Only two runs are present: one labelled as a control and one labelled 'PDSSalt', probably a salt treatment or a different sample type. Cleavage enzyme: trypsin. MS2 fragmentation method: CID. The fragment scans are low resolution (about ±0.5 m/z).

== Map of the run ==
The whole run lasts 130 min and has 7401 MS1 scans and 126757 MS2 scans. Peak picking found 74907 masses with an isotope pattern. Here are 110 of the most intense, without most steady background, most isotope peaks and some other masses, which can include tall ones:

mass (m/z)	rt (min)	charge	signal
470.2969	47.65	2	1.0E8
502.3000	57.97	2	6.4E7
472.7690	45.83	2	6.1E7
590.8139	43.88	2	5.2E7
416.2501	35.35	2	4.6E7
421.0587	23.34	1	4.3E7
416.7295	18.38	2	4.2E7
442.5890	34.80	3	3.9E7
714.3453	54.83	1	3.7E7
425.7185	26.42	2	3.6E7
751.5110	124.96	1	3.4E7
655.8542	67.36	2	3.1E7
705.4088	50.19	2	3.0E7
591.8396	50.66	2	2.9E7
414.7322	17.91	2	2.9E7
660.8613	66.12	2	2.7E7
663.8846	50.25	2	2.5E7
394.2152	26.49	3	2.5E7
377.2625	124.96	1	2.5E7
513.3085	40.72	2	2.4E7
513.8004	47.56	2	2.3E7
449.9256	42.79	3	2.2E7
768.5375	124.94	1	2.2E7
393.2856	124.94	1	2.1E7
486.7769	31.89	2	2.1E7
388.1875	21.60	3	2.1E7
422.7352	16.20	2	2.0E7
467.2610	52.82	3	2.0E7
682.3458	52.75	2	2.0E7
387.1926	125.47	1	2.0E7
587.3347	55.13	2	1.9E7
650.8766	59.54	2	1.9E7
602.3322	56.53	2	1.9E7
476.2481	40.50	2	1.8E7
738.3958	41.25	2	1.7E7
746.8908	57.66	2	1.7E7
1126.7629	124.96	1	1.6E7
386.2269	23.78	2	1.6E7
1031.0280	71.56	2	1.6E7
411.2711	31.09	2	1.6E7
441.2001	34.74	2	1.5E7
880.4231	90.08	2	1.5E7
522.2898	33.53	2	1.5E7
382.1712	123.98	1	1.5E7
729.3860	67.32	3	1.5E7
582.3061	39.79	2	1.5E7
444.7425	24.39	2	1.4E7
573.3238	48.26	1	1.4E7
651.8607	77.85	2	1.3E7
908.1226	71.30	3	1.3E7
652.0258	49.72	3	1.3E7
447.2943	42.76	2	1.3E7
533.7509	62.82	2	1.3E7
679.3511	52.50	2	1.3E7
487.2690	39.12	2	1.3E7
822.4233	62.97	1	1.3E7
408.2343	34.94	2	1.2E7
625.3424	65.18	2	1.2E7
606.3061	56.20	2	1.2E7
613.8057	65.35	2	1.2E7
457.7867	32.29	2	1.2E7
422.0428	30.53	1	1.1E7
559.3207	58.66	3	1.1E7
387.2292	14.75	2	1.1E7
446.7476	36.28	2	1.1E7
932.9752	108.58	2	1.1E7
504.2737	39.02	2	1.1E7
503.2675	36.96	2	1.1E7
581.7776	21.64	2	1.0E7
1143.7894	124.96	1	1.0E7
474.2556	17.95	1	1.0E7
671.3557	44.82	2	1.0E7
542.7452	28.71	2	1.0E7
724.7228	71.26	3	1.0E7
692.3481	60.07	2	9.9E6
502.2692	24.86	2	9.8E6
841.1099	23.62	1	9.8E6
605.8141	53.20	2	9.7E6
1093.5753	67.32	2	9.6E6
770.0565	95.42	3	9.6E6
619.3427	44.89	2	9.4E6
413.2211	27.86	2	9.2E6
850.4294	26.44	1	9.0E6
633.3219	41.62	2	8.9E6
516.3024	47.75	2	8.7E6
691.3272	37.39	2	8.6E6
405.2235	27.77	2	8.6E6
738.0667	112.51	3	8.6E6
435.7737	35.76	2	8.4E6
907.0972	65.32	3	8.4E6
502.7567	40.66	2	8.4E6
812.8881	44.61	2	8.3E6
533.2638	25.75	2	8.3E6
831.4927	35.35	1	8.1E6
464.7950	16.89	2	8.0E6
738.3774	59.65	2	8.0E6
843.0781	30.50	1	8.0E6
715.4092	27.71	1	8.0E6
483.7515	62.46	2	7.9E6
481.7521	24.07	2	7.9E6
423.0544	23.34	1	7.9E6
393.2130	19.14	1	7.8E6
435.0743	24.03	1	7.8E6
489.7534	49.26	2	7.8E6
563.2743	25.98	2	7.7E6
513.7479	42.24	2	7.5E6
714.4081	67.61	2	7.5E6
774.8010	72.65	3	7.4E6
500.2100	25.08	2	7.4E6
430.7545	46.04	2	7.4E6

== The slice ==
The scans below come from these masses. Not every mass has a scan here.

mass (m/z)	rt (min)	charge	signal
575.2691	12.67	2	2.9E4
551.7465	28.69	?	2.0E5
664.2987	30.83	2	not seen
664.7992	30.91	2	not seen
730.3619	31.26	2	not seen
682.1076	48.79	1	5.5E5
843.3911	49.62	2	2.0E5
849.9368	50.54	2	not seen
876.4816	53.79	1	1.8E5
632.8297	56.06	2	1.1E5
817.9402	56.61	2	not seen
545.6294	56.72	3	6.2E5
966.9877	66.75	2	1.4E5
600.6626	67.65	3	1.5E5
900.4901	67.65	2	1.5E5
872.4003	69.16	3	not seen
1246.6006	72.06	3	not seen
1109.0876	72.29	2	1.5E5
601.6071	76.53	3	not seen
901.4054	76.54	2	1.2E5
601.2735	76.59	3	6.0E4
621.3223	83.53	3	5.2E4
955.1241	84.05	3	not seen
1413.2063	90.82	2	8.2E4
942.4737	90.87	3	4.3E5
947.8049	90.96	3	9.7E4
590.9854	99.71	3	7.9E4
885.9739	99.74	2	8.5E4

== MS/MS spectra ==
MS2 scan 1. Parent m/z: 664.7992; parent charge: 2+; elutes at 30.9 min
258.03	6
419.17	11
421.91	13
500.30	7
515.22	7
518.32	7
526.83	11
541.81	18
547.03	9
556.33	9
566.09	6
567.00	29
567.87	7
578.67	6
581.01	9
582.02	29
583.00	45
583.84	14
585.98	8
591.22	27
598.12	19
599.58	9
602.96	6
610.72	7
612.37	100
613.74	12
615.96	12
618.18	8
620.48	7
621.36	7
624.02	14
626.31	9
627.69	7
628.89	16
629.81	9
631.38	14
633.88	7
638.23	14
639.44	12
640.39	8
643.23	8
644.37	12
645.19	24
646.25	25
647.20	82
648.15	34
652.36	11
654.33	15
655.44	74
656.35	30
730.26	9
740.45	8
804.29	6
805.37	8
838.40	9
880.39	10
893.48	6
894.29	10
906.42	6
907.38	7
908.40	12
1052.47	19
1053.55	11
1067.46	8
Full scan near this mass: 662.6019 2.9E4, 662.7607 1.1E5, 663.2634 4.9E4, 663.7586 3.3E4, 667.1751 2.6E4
Fragment annotation: 730.26 is y7+, 1067.46 is y10+ +SHI, 583.00 is y11++ +P, 598.12 is b5+, 880.39 is b8+ +GPQ, 1052.47 is b10+ +GD, 258.03 is y2-H2O+, 655.44 is precursor-H2O++, 1053.55 is b10+ iso1
Match: YPSHIGPQGDQE as its M+1 isotope - 0.99

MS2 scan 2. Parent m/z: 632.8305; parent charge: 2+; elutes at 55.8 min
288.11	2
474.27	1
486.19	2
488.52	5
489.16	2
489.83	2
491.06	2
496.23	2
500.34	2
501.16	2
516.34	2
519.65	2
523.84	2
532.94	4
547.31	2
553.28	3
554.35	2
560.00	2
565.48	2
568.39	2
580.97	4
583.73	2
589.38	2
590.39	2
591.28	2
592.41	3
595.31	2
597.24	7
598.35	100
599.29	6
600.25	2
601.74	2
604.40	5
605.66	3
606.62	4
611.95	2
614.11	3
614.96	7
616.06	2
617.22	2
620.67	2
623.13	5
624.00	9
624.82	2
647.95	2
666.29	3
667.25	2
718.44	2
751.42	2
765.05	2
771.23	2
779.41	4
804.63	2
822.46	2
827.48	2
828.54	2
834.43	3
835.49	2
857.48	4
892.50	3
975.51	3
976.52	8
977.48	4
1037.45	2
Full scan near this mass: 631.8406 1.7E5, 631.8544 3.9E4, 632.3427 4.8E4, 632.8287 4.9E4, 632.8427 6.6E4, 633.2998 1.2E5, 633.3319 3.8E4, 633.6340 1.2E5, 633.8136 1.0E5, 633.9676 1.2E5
Fragment annotation: 666.29 is y5+, 779.41 is y6+ +L, 892.50 is y7+ +I, 496.23 is y8++ +V, 975.51 is b9+, 547.31 is y4-H2O+, 624.00 is precursor-H2O++
Match: SADVILTQFDR - 0.90

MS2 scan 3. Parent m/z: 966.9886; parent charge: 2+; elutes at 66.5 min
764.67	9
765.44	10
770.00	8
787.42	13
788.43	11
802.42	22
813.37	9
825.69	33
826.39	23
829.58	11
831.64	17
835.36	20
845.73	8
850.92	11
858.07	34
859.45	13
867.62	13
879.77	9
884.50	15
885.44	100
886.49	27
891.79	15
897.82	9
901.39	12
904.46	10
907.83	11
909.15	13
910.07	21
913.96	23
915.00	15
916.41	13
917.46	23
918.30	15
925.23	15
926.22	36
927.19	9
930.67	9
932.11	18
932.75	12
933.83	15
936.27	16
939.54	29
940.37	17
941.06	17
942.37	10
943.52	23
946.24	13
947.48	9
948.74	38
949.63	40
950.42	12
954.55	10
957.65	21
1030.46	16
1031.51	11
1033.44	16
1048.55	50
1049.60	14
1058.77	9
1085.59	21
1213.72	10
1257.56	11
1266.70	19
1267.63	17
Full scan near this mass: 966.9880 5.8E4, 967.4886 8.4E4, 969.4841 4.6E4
Fragment annotation: 885.44 is y9+, 1085.59 is y11+ +LS, 1213.72 is y12+ +Q, 858.07 is y17++, 1048.55 is b10+, 943.52 is b9-H2O+, 886.49 is y9+ iso1, 1049.60 is b10+ iso1
Match: AFPVSAFQLSPPATEGDAK - 0.90

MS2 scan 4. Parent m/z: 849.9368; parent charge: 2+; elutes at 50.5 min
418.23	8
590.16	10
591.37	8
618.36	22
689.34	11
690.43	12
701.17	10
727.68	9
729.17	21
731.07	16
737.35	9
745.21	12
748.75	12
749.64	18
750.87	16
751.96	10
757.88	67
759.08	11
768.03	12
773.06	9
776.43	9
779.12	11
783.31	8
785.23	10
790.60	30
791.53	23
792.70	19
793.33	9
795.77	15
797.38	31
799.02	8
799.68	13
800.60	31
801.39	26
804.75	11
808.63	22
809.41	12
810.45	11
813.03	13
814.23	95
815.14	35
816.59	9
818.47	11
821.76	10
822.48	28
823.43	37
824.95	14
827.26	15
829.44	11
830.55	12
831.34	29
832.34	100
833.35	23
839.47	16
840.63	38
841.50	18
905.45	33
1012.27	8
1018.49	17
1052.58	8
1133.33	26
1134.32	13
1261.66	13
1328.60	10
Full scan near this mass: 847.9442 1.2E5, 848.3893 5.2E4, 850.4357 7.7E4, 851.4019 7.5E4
Fragment annotation: 418.23 is y3+ +NER, 618.36 is y5+ +TV, 689.34 is y6+ +A, 905.45 is y8+ +DT, 1018.49 is y9+ +I, 1261.66 is y11+ +QD, 757.88 is y14++ +GPV, 814.23 is y15++ +L, 776.43 is b8-H2O+, 840.63 is precursor-H2O++
Match: ALGPVQDIDTATVNER - 0.99

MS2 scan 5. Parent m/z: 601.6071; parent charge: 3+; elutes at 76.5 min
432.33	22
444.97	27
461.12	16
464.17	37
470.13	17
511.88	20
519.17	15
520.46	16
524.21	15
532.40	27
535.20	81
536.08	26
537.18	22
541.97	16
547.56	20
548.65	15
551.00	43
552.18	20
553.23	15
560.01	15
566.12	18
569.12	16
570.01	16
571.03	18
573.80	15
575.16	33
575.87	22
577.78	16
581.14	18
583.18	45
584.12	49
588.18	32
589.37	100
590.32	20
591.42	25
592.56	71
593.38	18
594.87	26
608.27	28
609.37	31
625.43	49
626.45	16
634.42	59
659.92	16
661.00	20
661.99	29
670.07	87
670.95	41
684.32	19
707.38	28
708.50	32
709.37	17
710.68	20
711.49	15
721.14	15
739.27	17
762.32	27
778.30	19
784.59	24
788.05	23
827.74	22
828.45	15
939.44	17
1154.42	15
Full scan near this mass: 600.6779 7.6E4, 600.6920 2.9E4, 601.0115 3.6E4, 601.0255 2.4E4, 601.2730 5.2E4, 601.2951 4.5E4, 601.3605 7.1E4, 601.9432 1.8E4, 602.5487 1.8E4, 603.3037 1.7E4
Fragment annotation: 464.17 is y3+ +C[+57.0215]ER, 535.20 is y4+ +A, 762.32 is y6+ +NL, 432.33 is y7++ +T, 532.40 is y9++ +TV, 739.27 is b6+, 939.44 is b8+ +TV, 470.13 is b8++, 1154.42 is b10+ +TN, 577.78 is b10++, 634.42 is b11++ +L, 670.07 is b12++ +A, 625.43 is b11-H2O++, 536.08 is y4+ iso1
Match: EDAFFETVTNLAC[+57.0215]ER as its M+1 isotope - 0.99

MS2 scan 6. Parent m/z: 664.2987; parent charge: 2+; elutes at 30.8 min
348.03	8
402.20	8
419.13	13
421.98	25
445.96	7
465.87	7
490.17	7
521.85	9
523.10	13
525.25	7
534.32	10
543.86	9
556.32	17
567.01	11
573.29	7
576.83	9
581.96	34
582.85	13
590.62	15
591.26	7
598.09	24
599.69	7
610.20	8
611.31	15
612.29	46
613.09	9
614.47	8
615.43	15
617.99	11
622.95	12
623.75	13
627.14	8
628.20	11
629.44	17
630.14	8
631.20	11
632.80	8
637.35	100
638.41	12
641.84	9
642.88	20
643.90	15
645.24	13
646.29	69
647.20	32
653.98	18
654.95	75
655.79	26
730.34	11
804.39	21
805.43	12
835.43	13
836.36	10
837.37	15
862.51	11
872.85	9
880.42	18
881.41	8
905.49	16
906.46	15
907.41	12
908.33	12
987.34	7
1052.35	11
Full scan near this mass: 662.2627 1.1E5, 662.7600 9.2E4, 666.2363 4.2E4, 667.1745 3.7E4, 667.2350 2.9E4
Fragment annotation: 730.34 is y7+, 534.32 is y10++ +SHI, 348.03 is b3+ +YPS, 598.09 is b5+ +HI, 880.42 is b8+ +GPQ, 1052.35 is b10+ +GD, 525.25 is y10-H2O++, 637.35 is b6-H2O+, 654.95 is precursor-H2O++, 638.41 is b6-H2O+ iso1, 881.41 is b8+ iso1
Match: YPSHIGPQGDQE - 0.90

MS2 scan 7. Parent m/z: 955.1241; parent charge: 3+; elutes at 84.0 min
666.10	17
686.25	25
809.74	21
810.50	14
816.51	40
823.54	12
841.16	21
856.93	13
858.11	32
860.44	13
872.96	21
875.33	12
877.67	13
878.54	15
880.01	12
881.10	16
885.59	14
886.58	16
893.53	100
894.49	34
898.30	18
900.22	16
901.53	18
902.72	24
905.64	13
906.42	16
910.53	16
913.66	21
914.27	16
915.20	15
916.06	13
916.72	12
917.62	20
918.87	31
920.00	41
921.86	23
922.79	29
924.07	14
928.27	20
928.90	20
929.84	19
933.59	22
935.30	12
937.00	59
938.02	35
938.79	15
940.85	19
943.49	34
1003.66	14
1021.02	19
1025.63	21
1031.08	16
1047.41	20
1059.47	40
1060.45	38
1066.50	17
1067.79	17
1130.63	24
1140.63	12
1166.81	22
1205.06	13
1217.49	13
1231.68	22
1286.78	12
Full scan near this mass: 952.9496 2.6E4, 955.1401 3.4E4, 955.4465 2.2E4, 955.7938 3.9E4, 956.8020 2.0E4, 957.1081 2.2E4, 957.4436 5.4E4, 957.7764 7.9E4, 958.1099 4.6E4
Fragment annotation: 1059.47 is y8+, 1130.63 is y9+ +A, 1231.68 is y10+ +T, 686.25 is b6+, 1025.63 is b9+ +PEI, 816.51 is b15++, 902.72 is b17++ +TA, 1205.06 is b22++, 858.11 is b16-H2O++, 893.53 is b17-H2O++
Match: VEAEEQPEISEAYGVTAVPYFVFC[+57.0215]K as its M+1 isotope - 0.75

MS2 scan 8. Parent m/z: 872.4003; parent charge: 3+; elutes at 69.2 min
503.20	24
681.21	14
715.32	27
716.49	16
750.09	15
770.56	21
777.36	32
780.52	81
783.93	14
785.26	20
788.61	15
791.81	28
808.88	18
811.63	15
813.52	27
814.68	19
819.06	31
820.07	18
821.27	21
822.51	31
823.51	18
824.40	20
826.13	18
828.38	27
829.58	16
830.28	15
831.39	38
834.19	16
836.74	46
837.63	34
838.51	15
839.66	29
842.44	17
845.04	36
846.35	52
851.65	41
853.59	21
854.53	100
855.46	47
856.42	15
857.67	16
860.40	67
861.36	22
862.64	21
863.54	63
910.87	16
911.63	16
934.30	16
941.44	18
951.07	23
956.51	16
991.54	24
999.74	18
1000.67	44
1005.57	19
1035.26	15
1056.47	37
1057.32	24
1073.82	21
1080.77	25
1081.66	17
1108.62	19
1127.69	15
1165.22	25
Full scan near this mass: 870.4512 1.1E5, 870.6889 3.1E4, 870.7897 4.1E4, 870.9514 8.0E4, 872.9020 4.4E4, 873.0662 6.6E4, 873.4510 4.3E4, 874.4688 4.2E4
Fragment annotation: 503.20 is y4+, 715.32 is y6+ +VL, 828.38 is y7+ +I, 956.51 is y8+ +Q, 780.52 is y14++, 860.40 is y15++ +C[+57.0215], 910.87 is y16++ +T, 1035.26 is y18++ +TF, 1056.47 is b9+, 830.28 is b15++, 951.07 is b17++ +QI, 1000.67 is b18++ +V, 716.49 is y6+ iso1, 829.58 is y7+ iso1, 1057.32 is b9+ iso1
Match: DDQTSTFTC[+57.0215]PAGTNYQIVLC[+57.0215]PAR - 0.90

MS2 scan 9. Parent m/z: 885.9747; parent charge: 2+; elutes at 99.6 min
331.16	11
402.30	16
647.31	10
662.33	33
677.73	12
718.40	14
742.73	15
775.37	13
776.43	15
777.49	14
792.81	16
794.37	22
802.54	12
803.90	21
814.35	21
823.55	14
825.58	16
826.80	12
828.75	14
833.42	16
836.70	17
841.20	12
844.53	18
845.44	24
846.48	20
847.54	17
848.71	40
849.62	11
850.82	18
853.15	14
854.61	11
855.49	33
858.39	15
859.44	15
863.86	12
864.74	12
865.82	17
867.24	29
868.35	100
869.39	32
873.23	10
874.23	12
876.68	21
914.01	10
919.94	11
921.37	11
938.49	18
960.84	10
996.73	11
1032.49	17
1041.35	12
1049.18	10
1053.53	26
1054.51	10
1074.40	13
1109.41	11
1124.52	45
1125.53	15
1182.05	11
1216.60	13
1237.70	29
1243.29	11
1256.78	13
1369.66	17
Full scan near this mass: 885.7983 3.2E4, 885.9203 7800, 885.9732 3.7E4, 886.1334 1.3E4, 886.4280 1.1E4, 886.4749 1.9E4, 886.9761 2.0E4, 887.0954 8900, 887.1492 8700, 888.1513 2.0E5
Fragment annotation: 331.16 is y3+ +VGR, 402.30 is y4+ +A, 662.33 is y6+ +FL, 775.37 is y7+ +I, 938.49 is y8+ +Y, 1053.53 is y9+ +D, 1124.52 is y10+ +A, 1237.70 is y11+ +L, 647.31 is b6+, 718.40 is b7+ +A, 833.42 is b8+ +D, 1109.41 is b10+ +YI, 1369.66 is b12+ +FL, 1054.51 is y9+ iso1, 1125.53 is y10+ iso1
Match: LASDFLADYIFLAVGR - 0.99

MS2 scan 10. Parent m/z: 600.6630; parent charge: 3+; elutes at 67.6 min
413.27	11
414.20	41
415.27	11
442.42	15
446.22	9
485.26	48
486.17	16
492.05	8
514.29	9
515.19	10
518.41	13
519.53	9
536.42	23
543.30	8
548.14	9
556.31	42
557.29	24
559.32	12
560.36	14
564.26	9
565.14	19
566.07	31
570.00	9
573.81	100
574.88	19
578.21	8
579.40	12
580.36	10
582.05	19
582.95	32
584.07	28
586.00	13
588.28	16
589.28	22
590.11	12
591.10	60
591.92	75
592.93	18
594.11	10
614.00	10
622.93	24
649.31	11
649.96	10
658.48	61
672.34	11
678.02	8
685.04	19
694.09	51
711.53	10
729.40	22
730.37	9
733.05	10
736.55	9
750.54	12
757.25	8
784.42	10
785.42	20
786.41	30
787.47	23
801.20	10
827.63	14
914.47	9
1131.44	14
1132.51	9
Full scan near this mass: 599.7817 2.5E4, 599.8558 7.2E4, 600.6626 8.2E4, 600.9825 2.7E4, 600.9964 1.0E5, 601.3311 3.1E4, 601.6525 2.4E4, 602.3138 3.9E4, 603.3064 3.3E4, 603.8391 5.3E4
Fragment annotation: 485.26 is y5+, 556.31 is y6+ +A, 784.42 is y8+ +DL, 536.42 is y11++ +TAD, 750.54 is y15++, 515.19 is b5+, 729.40 is b7+ +TI, 1131.44 is b11+, 566.07 is b11++, 622.93 is b12++ +L, 658.48 is b13++ +A, 827.63 is b17++, 588.28 is a6+, 414.20 is y4+ or b4+, 685.04 is b14-H2O++ or y14-H2O++, 694.09 is y14++ or b14++, 486.17 is y5+ iso1, 730.37 is b7+ iso1, 1132.51 is b11+ iso1
Match: SNVITTITADDLAAPGLK - 0.99

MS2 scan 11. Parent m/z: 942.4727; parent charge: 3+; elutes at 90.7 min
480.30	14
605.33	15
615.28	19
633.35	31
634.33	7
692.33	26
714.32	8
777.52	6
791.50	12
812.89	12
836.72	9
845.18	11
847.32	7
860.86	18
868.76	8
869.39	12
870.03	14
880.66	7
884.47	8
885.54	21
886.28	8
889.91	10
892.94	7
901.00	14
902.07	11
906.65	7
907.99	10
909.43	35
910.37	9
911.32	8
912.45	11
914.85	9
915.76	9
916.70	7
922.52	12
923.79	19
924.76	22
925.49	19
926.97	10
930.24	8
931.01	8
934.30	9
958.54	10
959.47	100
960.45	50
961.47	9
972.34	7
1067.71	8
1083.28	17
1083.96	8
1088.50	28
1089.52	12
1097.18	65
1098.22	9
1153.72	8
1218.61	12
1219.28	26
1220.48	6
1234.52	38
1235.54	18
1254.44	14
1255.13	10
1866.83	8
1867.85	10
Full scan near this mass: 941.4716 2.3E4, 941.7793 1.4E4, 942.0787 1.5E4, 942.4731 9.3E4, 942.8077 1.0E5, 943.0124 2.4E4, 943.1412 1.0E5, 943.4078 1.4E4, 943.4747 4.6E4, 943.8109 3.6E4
Fragment annotation: 605.33 is y5+, 692.33 is y6+ +S, 791.50 is y7+ +V, 959.47 is y9+ +PA, 1088.50 is y10+ +E, 886.28 is y16++, 1097.18 is y20++, 1153.72 is y21++ +L, 633.35 is b6+, 958.54 is b9+ +PDL, 1218.61 is b11+ +PY, 777.52 is b14++ +DYG, 812.89 is b15++ +A, 869.39 is b16++ +L, 1866.83 is b17+ +E, 1067.71 is b20++ +PAV, 615.28 is b6-H2O+, 934.30 is y17++ or b17++, 634.33 is b6+ iso1, 960.45 is y9+ iso1, 1089.52 is y10+ iso1
Match: VATFTLPDLPYDYGALEPAVSGEIMR - 0.90

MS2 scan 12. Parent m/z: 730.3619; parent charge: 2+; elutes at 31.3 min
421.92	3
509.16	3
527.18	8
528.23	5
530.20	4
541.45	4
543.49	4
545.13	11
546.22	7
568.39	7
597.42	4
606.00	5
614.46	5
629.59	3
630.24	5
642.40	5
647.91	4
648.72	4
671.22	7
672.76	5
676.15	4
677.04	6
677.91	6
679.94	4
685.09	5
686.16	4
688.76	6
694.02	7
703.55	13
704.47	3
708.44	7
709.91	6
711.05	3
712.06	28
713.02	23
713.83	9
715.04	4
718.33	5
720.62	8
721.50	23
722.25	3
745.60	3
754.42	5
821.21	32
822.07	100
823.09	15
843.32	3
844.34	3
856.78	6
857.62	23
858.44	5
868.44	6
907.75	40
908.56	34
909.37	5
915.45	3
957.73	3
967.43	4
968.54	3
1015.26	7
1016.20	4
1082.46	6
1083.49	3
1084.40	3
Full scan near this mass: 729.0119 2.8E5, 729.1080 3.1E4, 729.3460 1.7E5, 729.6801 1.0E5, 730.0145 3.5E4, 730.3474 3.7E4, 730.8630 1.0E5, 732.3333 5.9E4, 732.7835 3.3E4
Fragment annotation: 754.42 is y6+, 868.44 is y7+ +N, 1082.46 is y9+ +DV, 843.32 is b7+, 721.50 is precursor-H2O++, 1083.49 is y9+ iso1
Match: TFEDVNHQLQTK - 0.90

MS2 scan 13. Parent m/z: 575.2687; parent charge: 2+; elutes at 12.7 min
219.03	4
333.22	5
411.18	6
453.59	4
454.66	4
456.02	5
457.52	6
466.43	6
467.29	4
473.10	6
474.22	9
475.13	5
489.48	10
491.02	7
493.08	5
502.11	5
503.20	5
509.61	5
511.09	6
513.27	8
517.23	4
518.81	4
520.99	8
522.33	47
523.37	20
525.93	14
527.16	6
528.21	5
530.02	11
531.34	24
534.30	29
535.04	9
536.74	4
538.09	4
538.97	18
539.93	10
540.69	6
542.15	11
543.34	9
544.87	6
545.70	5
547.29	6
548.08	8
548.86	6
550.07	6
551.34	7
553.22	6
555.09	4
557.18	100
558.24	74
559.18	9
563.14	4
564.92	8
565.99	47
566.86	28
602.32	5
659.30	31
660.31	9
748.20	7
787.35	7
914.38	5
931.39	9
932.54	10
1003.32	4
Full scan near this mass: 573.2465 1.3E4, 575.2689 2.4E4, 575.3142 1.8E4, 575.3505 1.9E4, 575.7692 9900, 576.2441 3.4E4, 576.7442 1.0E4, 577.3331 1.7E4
Fragment annotation: 474.22 is y6+, 602.32 is y8+ +GA, 659.30 is y9+ +G, 931.39 is y12+ +GSQ, 219.03 is b2+ +SM, 548.08 is b6+, 1003.32 is b13+, 473.10 is b5-H2O+, 530.02 is b6-H2O+, 565.99 is precursor-H2O++, 660.31 is y9+ iso1
Match: SMGSQGGAGAGAAK - 0.99

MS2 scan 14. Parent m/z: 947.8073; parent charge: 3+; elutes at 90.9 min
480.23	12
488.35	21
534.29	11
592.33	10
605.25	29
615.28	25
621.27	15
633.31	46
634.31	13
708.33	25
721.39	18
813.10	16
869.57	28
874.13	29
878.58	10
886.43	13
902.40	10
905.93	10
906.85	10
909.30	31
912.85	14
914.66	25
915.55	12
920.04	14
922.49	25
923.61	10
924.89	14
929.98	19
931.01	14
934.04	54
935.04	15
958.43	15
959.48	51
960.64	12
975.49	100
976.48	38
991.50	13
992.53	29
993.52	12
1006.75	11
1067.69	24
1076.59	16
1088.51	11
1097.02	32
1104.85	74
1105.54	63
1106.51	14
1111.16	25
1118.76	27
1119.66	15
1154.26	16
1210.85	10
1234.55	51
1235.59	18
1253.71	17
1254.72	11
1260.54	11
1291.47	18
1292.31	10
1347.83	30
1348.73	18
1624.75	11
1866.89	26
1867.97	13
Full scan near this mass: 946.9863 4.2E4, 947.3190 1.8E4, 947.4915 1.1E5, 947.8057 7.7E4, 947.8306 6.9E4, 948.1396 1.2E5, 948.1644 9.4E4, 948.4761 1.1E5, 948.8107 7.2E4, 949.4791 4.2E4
Compared with scan 11, this peptide measures about 16.00 Da heavier. Shared peaks include scan 11's b6+, b15++, b16++, b17+ and b20++. Moved by the same mass, divided by the ion's charge: scan 11's y5+ to 621.27, y6+ to 708.33, y9+ to 975.49, y20++ to 1104.85.
Fragment annotation: 621.27 is y5+, 708.33 is y6+ +S, 878.58 is y8+ +AV, 975.49 is y9+ +P, 488.35 is y9++, 1104.85 is y20++, 633.31 is b6+, 1624.75 is b15+, 813.10 is b15++, 869.57 is b16++ +L, 1866.89 is b17+ +E, 934.04 is b17++, 1067.69 is b20++ +PAV, 1111.16 is b21++ +S, 1260.54 is b24++ +GEI, 615.28 is b6-H2O+, 958.43 is b9+ or y9-NH3+, 634.31 is b6+ iso1, 976.48 is y9+ iso1, 1867.97 is b17+ iso1
Match: VATFTLPDLPYDYGALEPAVSGEIM[+15.9949]R - 0.90

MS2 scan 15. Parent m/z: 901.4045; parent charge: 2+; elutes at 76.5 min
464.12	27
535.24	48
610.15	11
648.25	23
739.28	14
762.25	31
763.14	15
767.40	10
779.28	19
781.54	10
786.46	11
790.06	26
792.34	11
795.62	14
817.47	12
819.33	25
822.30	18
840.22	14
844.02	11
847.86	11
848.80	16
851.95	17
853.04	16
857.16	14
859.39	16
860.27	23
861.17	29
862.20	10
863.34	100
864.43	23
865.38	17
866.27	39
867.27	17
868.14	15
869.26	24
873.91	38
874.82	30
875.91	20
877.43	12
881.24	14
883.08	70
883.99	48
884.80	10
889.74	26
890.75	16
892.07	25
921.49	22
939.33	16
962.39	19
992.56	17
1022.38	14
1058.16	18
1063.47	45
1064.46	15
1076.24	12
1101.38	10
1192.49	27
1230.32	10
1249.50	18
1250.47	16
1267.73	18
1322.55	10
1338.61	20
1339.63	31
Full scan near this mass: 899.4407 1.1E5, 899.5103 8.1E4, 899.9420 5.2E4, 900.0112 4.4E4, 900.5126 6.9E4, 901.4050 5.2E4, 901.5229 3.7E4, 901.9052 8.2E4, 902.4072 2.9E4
Fragment annotation: 464.12 is y3+ +C[+57.0215]ER, 535.24 is y4+ +A, 648.25 is y5+ +L, 762.25 is y6+ +N, 863.34 is y7+ +T, 962.39 is y8+ +V, 1063.47 is y9+ +T, 1192.49 is y10+ +E, 1339.63 is y11+ +F, 779.28 is y13++ +AF, 610.15 is b5+, 739.28 is b6+ +E, 840.22 is b7+ +T, 939.33 is b8+ +V, 1338.61 is b12+, 1322.55 is y11-NH3+, 822.30 is b7-H2O+, 1022.38 is b9-H2O+, 1249.50 is b11-H2O+, 763.14 is y6+ iso1, 864.43 is y7+ iso1, 1064.46 is y9+ iso1
Match: EDAFFETVTNLAC[+57.0215]ER - 0.99

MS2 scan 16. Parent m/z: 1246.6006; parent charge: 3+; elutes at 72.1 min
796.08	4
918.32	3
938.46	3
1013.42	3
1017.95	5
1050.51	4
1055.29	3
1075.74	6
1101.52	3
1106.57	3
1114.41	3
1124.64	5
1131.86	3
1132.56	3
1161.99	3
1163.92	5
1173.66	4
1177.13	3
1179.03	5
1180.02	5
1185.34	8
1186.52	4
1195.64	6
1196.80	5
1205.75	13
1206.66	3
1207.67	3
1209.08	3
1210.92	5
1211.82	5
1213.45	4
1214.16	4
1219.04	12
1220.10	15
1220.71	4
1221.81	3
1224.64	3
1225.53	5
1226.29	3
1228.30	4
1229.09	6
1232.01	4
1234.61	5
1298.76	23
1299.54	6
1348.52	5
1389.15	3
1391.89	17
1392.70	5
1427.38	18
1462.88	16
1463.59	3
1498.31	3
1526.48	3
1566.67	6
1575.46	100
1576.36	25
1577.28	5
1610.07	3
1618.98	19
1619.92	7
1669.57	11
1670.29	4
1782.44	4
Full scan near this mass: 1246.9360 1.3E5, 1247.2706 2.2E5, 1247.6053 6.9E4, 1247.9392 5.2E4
Fragment annotation: 1224.64 is y12+, 1017.95 is y19++, 1075.74 is y20++ +D, 1298.76 is y24++, 1391.89 is y26++ +SV, 1427.38 is y27++ +A, 1462.88 is y28++ +A, 1498.31 is y29++ +A, 1575.46 is y31++ +PG, 1618.98 is y32++ +S, 1669.57 is y33++ +T, 1782.44 is b36++, 1124.64 is b13-H2O+
Match: IASETSPGAAASVGLYIDC[+57.0215]GSIYETPASSGASHLLER - 0.90

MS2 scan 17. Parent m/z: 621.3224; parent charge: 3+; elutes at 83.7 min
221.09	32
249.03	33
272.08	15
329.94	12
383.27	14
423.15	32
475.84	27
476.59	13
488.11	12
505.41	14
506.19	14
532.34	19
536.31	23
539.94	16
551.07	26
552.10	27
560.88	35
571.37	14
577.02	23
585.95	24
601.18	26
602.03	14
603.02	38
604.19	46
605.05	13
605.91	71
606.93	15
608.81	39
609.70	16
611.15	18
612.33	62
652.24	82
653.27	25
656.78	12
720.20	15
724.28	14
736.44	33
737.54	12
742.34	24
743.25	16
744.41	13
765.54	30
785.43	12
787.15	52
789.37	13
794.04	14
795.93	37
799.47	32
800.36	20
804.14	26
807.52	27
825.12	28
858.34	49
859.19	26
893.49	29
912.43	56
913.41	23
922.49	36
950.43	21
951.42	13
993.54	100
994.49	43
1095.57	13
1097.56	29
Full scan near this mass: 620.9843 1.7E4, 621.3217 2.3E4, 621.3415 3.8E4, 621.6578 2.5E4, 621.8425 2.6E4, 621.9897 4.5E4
Fragment annotation: 423.15 is y3+ +FEK, 552.10 is y4+ +E, 794.04 is b15++, 858.34 is b16++ +E, 724.28 is b7-NH3+, 893.49 is b9-H2O+, 539.94 is b11-H2O++
Match: NGVEEVLGLGQLTEFEK - 0.99

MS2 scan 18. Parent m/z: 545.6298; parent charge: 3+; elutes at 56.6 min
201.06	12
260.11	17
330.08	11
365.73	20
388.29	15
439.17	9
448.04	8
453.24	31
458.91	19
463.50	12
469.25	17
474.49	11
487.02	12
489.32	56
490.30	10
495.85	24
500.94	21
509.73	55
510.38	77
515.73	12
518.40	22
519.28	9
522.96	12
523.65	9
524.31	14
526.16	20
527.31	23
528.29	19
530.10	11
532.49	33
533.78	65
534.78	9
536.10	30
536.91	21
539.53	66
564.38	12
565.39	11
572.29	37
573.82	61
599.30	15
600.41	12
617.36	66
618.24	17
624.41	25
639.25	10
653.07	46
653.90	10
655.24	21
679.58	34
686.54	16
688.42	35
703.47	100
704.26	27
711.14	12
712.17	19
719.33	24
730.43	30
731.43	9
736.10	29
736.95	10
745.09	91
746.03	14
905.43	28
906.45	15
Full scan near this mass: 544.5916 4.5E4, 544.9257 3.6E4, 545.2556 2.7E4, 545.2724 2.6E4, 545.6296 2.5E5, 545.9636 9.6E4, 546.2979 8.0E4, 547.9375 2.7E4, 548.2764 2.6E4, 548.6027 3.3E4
Fragment annotation: 260.11 is y2+ +LK, 388.29 is y3+ +Q, 489.32 is y4+ +T, 617.36 is y5+ +Q, 730.43 is y6+ +L, 365.73 is y6++, 458.91 is y8++ +GE, 532.49 is y9++ +F, 572.29 is b5+, 719.33 is b6+ +F, 905.43 is b8+ +GE, 453.24 is b8++, 509.73 is b9++ +L, 573.82 is b10++ +Q, 624.41 is b11++ +T, 688.42 is b12++ +Q, 745.09 is b13++ +L, 599.30 is y5-H2O+, 500.94 is b9-H2O++, 679.58 is b12-H2O++, 539.53 is precursor-H2O+++, 490.30 is y4+ iso1, 618.24 is y5+ iso1, 731.43 is y6+ iso1, 906.45 is b8+ iso1
Match: KNESIFGELQTQLK - 0.99

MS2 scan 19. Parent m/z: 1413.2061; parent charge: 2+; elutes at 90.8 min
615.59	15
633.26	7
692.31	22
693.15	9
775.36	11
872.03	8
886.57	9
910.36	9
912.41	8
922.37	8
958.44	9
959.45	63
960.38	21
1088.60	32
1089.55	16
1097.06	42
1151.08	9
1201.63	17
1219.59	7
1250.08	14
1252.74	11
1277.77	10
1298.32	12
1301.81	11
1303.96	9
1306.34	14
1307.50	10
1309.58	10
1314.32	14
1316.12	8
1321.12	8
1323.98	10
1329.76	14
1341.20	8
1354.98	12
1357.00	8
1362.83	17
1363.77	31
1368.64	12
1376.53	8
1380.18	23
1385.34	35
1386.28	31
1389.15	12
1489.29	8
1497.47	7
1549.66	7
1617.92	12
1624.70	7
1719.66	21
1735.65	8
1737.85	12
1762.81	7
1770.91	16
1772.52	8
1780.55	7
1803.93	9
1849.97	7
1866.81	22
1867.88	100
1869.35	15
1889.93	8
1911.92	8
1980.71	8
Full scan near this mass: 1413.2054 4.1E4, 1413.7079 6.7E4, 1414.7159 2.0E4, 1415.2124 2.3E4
The same neutral mass as scan 11, at another charge and at about the same time. Recurring here: scan 11's b6+, b9+, b17+, y6+, y9+, y10+ and y20++.
Fragment annotation: 692.31 is y6+, 959.45 is y9+ +PAV, 1088.60 is y10+ +E, 1201.63 is y11+ +L, 1329.76 is y13+ +GA, 1770.91 is y16+ +YDY, 1867.88 is y17+ +P, 1097.06 is y20++ +PDL, 1277.77 is y23++ +FTL, 1363.77 is y25++ +AT, 633.26 is b6+, 958.44 is b9+ +PDL, 1624.70 is b15+, 1737.85 is b16+ +L, 1866.81 is b17+ +E, 1849.97 is y17-H2O+, 693.15 is y6+ iso1, 960.38 is y9+ iso1, 1089.55 is y10+ iso1
Match: VATFTLPDLPYDYGALEPAVSGEIMR - 0.90

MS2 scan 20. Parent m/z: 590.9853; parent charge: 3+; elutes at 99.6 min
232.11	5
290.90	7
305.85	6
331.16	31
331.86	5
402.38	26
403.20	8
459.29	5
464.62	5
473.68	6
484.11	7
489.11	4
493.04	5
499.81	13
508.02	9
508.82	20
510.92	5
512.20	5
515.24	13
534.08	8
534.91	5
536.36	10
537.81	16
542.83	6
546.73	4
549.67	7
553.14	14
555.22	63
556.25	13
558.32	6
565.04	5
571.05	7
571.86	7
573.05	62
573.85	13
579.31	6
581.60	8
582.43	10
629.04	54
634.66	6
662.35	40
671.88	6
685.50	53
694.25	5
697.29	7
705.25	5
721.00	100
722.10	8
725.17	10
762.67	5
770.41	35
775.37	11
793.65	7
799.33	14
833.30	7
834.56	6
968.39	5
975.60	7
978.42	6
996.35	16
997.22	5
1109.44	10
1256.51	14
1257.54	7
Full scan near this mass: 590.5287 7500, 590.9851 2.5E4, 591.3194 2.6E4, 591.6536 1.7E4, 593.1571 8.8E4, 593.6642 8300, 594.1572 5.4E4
The same neutral mass as scan 9, at another charge and at about the same time. Shared peaks include scan 9's b8+, b10+, y3+, y6+ and y7+.
Fragment annotation: 232.11 is y2+ +GR, 331.16 is y3+ +V, 515.24 is y5+ +LA, 662.35 is y6+ +F, 775.37 is y7+ +I, 534.08 is b5+, 833.30 is b8+ +LAD, 996.35 is b9+ +Y, 1109.44 is b10+ +I, 555.22 is b10++, 1256.51 is b11+ +F, 629.04 is b11++, 685.50 is b12++ +L, 721.00 is b13++ +A, 770.41 is b14++ +V, 799.33 is b15++ +G, 978.42 is b9-H2O+, 997.22 is b9+ iso1, 1257.54 is b11+ iso1
Match: LASDFLADYIFLAVGR - 0.99

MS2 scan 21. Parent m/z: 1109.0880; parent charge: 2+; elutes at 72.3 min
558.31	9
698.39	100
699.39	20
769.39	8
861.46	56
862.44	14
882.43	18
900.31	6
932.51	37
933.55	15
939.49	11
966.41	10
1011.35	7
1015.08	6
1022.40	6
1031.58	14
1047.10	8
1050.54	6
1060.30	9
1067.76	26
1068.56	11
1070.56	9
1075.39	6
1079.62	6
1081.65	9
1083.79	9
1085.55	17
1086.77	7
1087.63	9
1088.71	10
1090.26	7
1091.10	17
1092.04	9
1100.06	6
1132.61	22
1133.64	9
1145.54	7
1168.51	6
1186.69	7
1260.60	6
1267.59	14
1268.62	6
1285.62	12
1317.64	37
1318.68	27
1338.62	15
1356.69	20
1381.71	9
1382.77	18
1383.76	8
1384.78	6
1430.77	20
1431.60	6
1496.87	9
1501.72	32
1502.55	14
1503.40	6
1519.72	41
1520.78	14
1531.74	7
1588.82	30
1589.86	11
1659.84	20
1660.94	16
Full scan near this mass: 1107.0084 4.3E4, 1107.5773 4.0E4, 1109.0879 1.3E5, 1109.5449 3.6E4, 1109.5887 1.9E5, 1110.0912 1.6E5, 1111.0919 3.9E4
Fragment annotation: 698.39 is y6+, 861.46 is y7+ +Y, 932.51 is y8+ +A, 1031.58 is y9+ +V, 1132.61 is y10+ +T, 1260.60 is y11+ +Q, 1317.64 is y12+ +G, 1430.77 is y13+ +I, 1531.74 is y14+ +T, 1588.82 is y15+ +G, 1659.84 is y16+ +A, 558.31 is b6+, 900.31 is b10+, 1085.55 is b12+ +GQ, 1186.69 is b13+ +T, 1285.62 is b14+ +V, 1356.69 is b15+ +A, 1519.72 is b16+ +Y, 1015.08 is y20-H2O++, 769.39 is b9-H2O+, 882.43 is b10-H2O+, 939.49 is b11-H2O+, 1168.51 is b13-H2O+, 1267.59 is b14-H2O+, 1338.62 is b15-H2O+, 1501.72 is b16-H2O+, 1100.06 is precursor-H2O++, 699.39 is y6+ iso1, 862.44 is y7+ iso1, 933.55 is y8+ iso1, 1133.64 is y10+ iso1, 1318.68 is y12+ iso1, 1431.60 is y13+ iso1, 1502.55 is b16-H2O+ iso1, 1520.78 is b16+ iso1, 1589.86 is y15+ iso1, 1660.94 is y16+ iso1
Match: LGC[+57.0215]GAVAGTIGQTVAYPLDVVR - 0.99

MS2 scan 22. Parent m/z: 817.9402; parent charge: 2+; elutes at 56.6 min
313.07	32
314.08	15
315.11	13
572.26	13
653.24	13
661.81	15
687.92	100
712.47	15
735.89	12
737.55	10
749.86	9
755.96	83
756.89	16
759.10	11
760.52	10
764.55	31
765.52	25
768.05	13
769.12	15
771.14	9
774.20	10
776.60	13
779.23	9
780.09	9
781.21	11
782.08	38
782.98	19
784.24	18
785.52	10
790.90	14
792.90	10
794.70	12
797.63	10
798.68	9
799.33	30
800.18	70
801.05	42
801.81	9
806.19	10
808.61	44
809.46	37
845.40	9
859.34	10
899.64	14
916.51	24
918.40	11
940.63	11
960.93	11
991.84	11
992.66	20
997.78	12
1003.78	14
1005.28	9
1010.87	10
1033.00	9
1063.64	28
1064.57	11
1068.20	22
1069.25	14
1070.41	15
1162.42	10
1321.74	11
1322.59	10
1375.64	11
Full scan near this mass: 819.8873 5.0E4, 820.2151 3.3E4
Fragment annotation: 859.34 is y7+, 916.51 is y8+ +G, 1063.64 is y9+ +F, 572.26 is b5+, 1375.64 is b12+, 712.47 is y6-H2O+, 808.61 is precursor-H2O++, 1064.57 is y9+ iso1
Match: KNESIFGELQTQLK - 0.90

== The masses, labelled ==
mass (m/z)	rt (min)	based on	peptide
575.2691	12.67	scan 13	SMGSQGGAGAGAAK
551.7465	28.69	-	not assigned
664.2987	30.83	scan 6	YPSHIGPQGDQE
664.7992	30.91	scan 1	YPSHIGPQGDQE as its M+1 isotope
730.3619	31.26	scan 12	TFEDVNHQLQTK
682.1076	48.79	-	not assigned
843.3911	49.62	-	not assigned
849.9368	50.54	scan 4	ALGPVQDIDTATVNER
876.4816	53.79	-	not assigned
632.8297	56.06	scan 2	SADVILTQFDR
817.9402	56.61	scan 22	KNESIFGELQTQLK
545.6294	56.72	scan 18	KNESIFGELQTQLK
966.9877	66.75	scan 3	AFPVSAFQLSPPATEGDAK
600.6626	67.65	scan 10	SNVITTITADDLAAPGLK
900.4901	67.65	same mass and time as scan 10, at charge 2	SNVITTITADDLAAPGLK
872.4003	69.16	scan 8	DDQTSTFTC[+57.0215]PAGTNYQIVLC[+57.0215]PAR
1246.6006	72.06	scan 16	IASETSPGAAASVGLYIDC[+57.0215]GSIYETPASSGASHLLER
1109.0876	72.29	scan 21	LGC[+57.0215]GAVAGTIGQTVAYPLDVVR
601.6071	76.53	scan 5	EDAFFETVTNLAC[+57.0215]ER as its M+1 isotope
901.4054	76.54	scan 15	EDAFFETVTNLAC[+57.0215]ER
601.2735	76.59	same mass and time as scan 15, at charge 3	EDAFFETVTNLAC[+57.0215]ER
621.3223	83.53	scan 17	NGVEEVLGLGQLTEFEK
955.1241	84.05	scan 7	VEAEEQPEISEAYGVTAVPYFVFC[+57.0215]K as its M+1 isotope (uncertain)
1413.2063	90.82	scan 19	VATFTLPDLPYDYGALEPAVSGEIMR
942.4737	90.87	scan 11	VATFTLPDLPYDYGALEPAVSGEIMR
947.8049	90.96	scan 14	VATFTLPDLPYDYGALEPAVSGEIM[+15.9949]R
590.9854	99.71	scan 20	LASDFLADYIFLAVGR
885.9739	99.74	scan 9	LASDFLADYIFLAVGR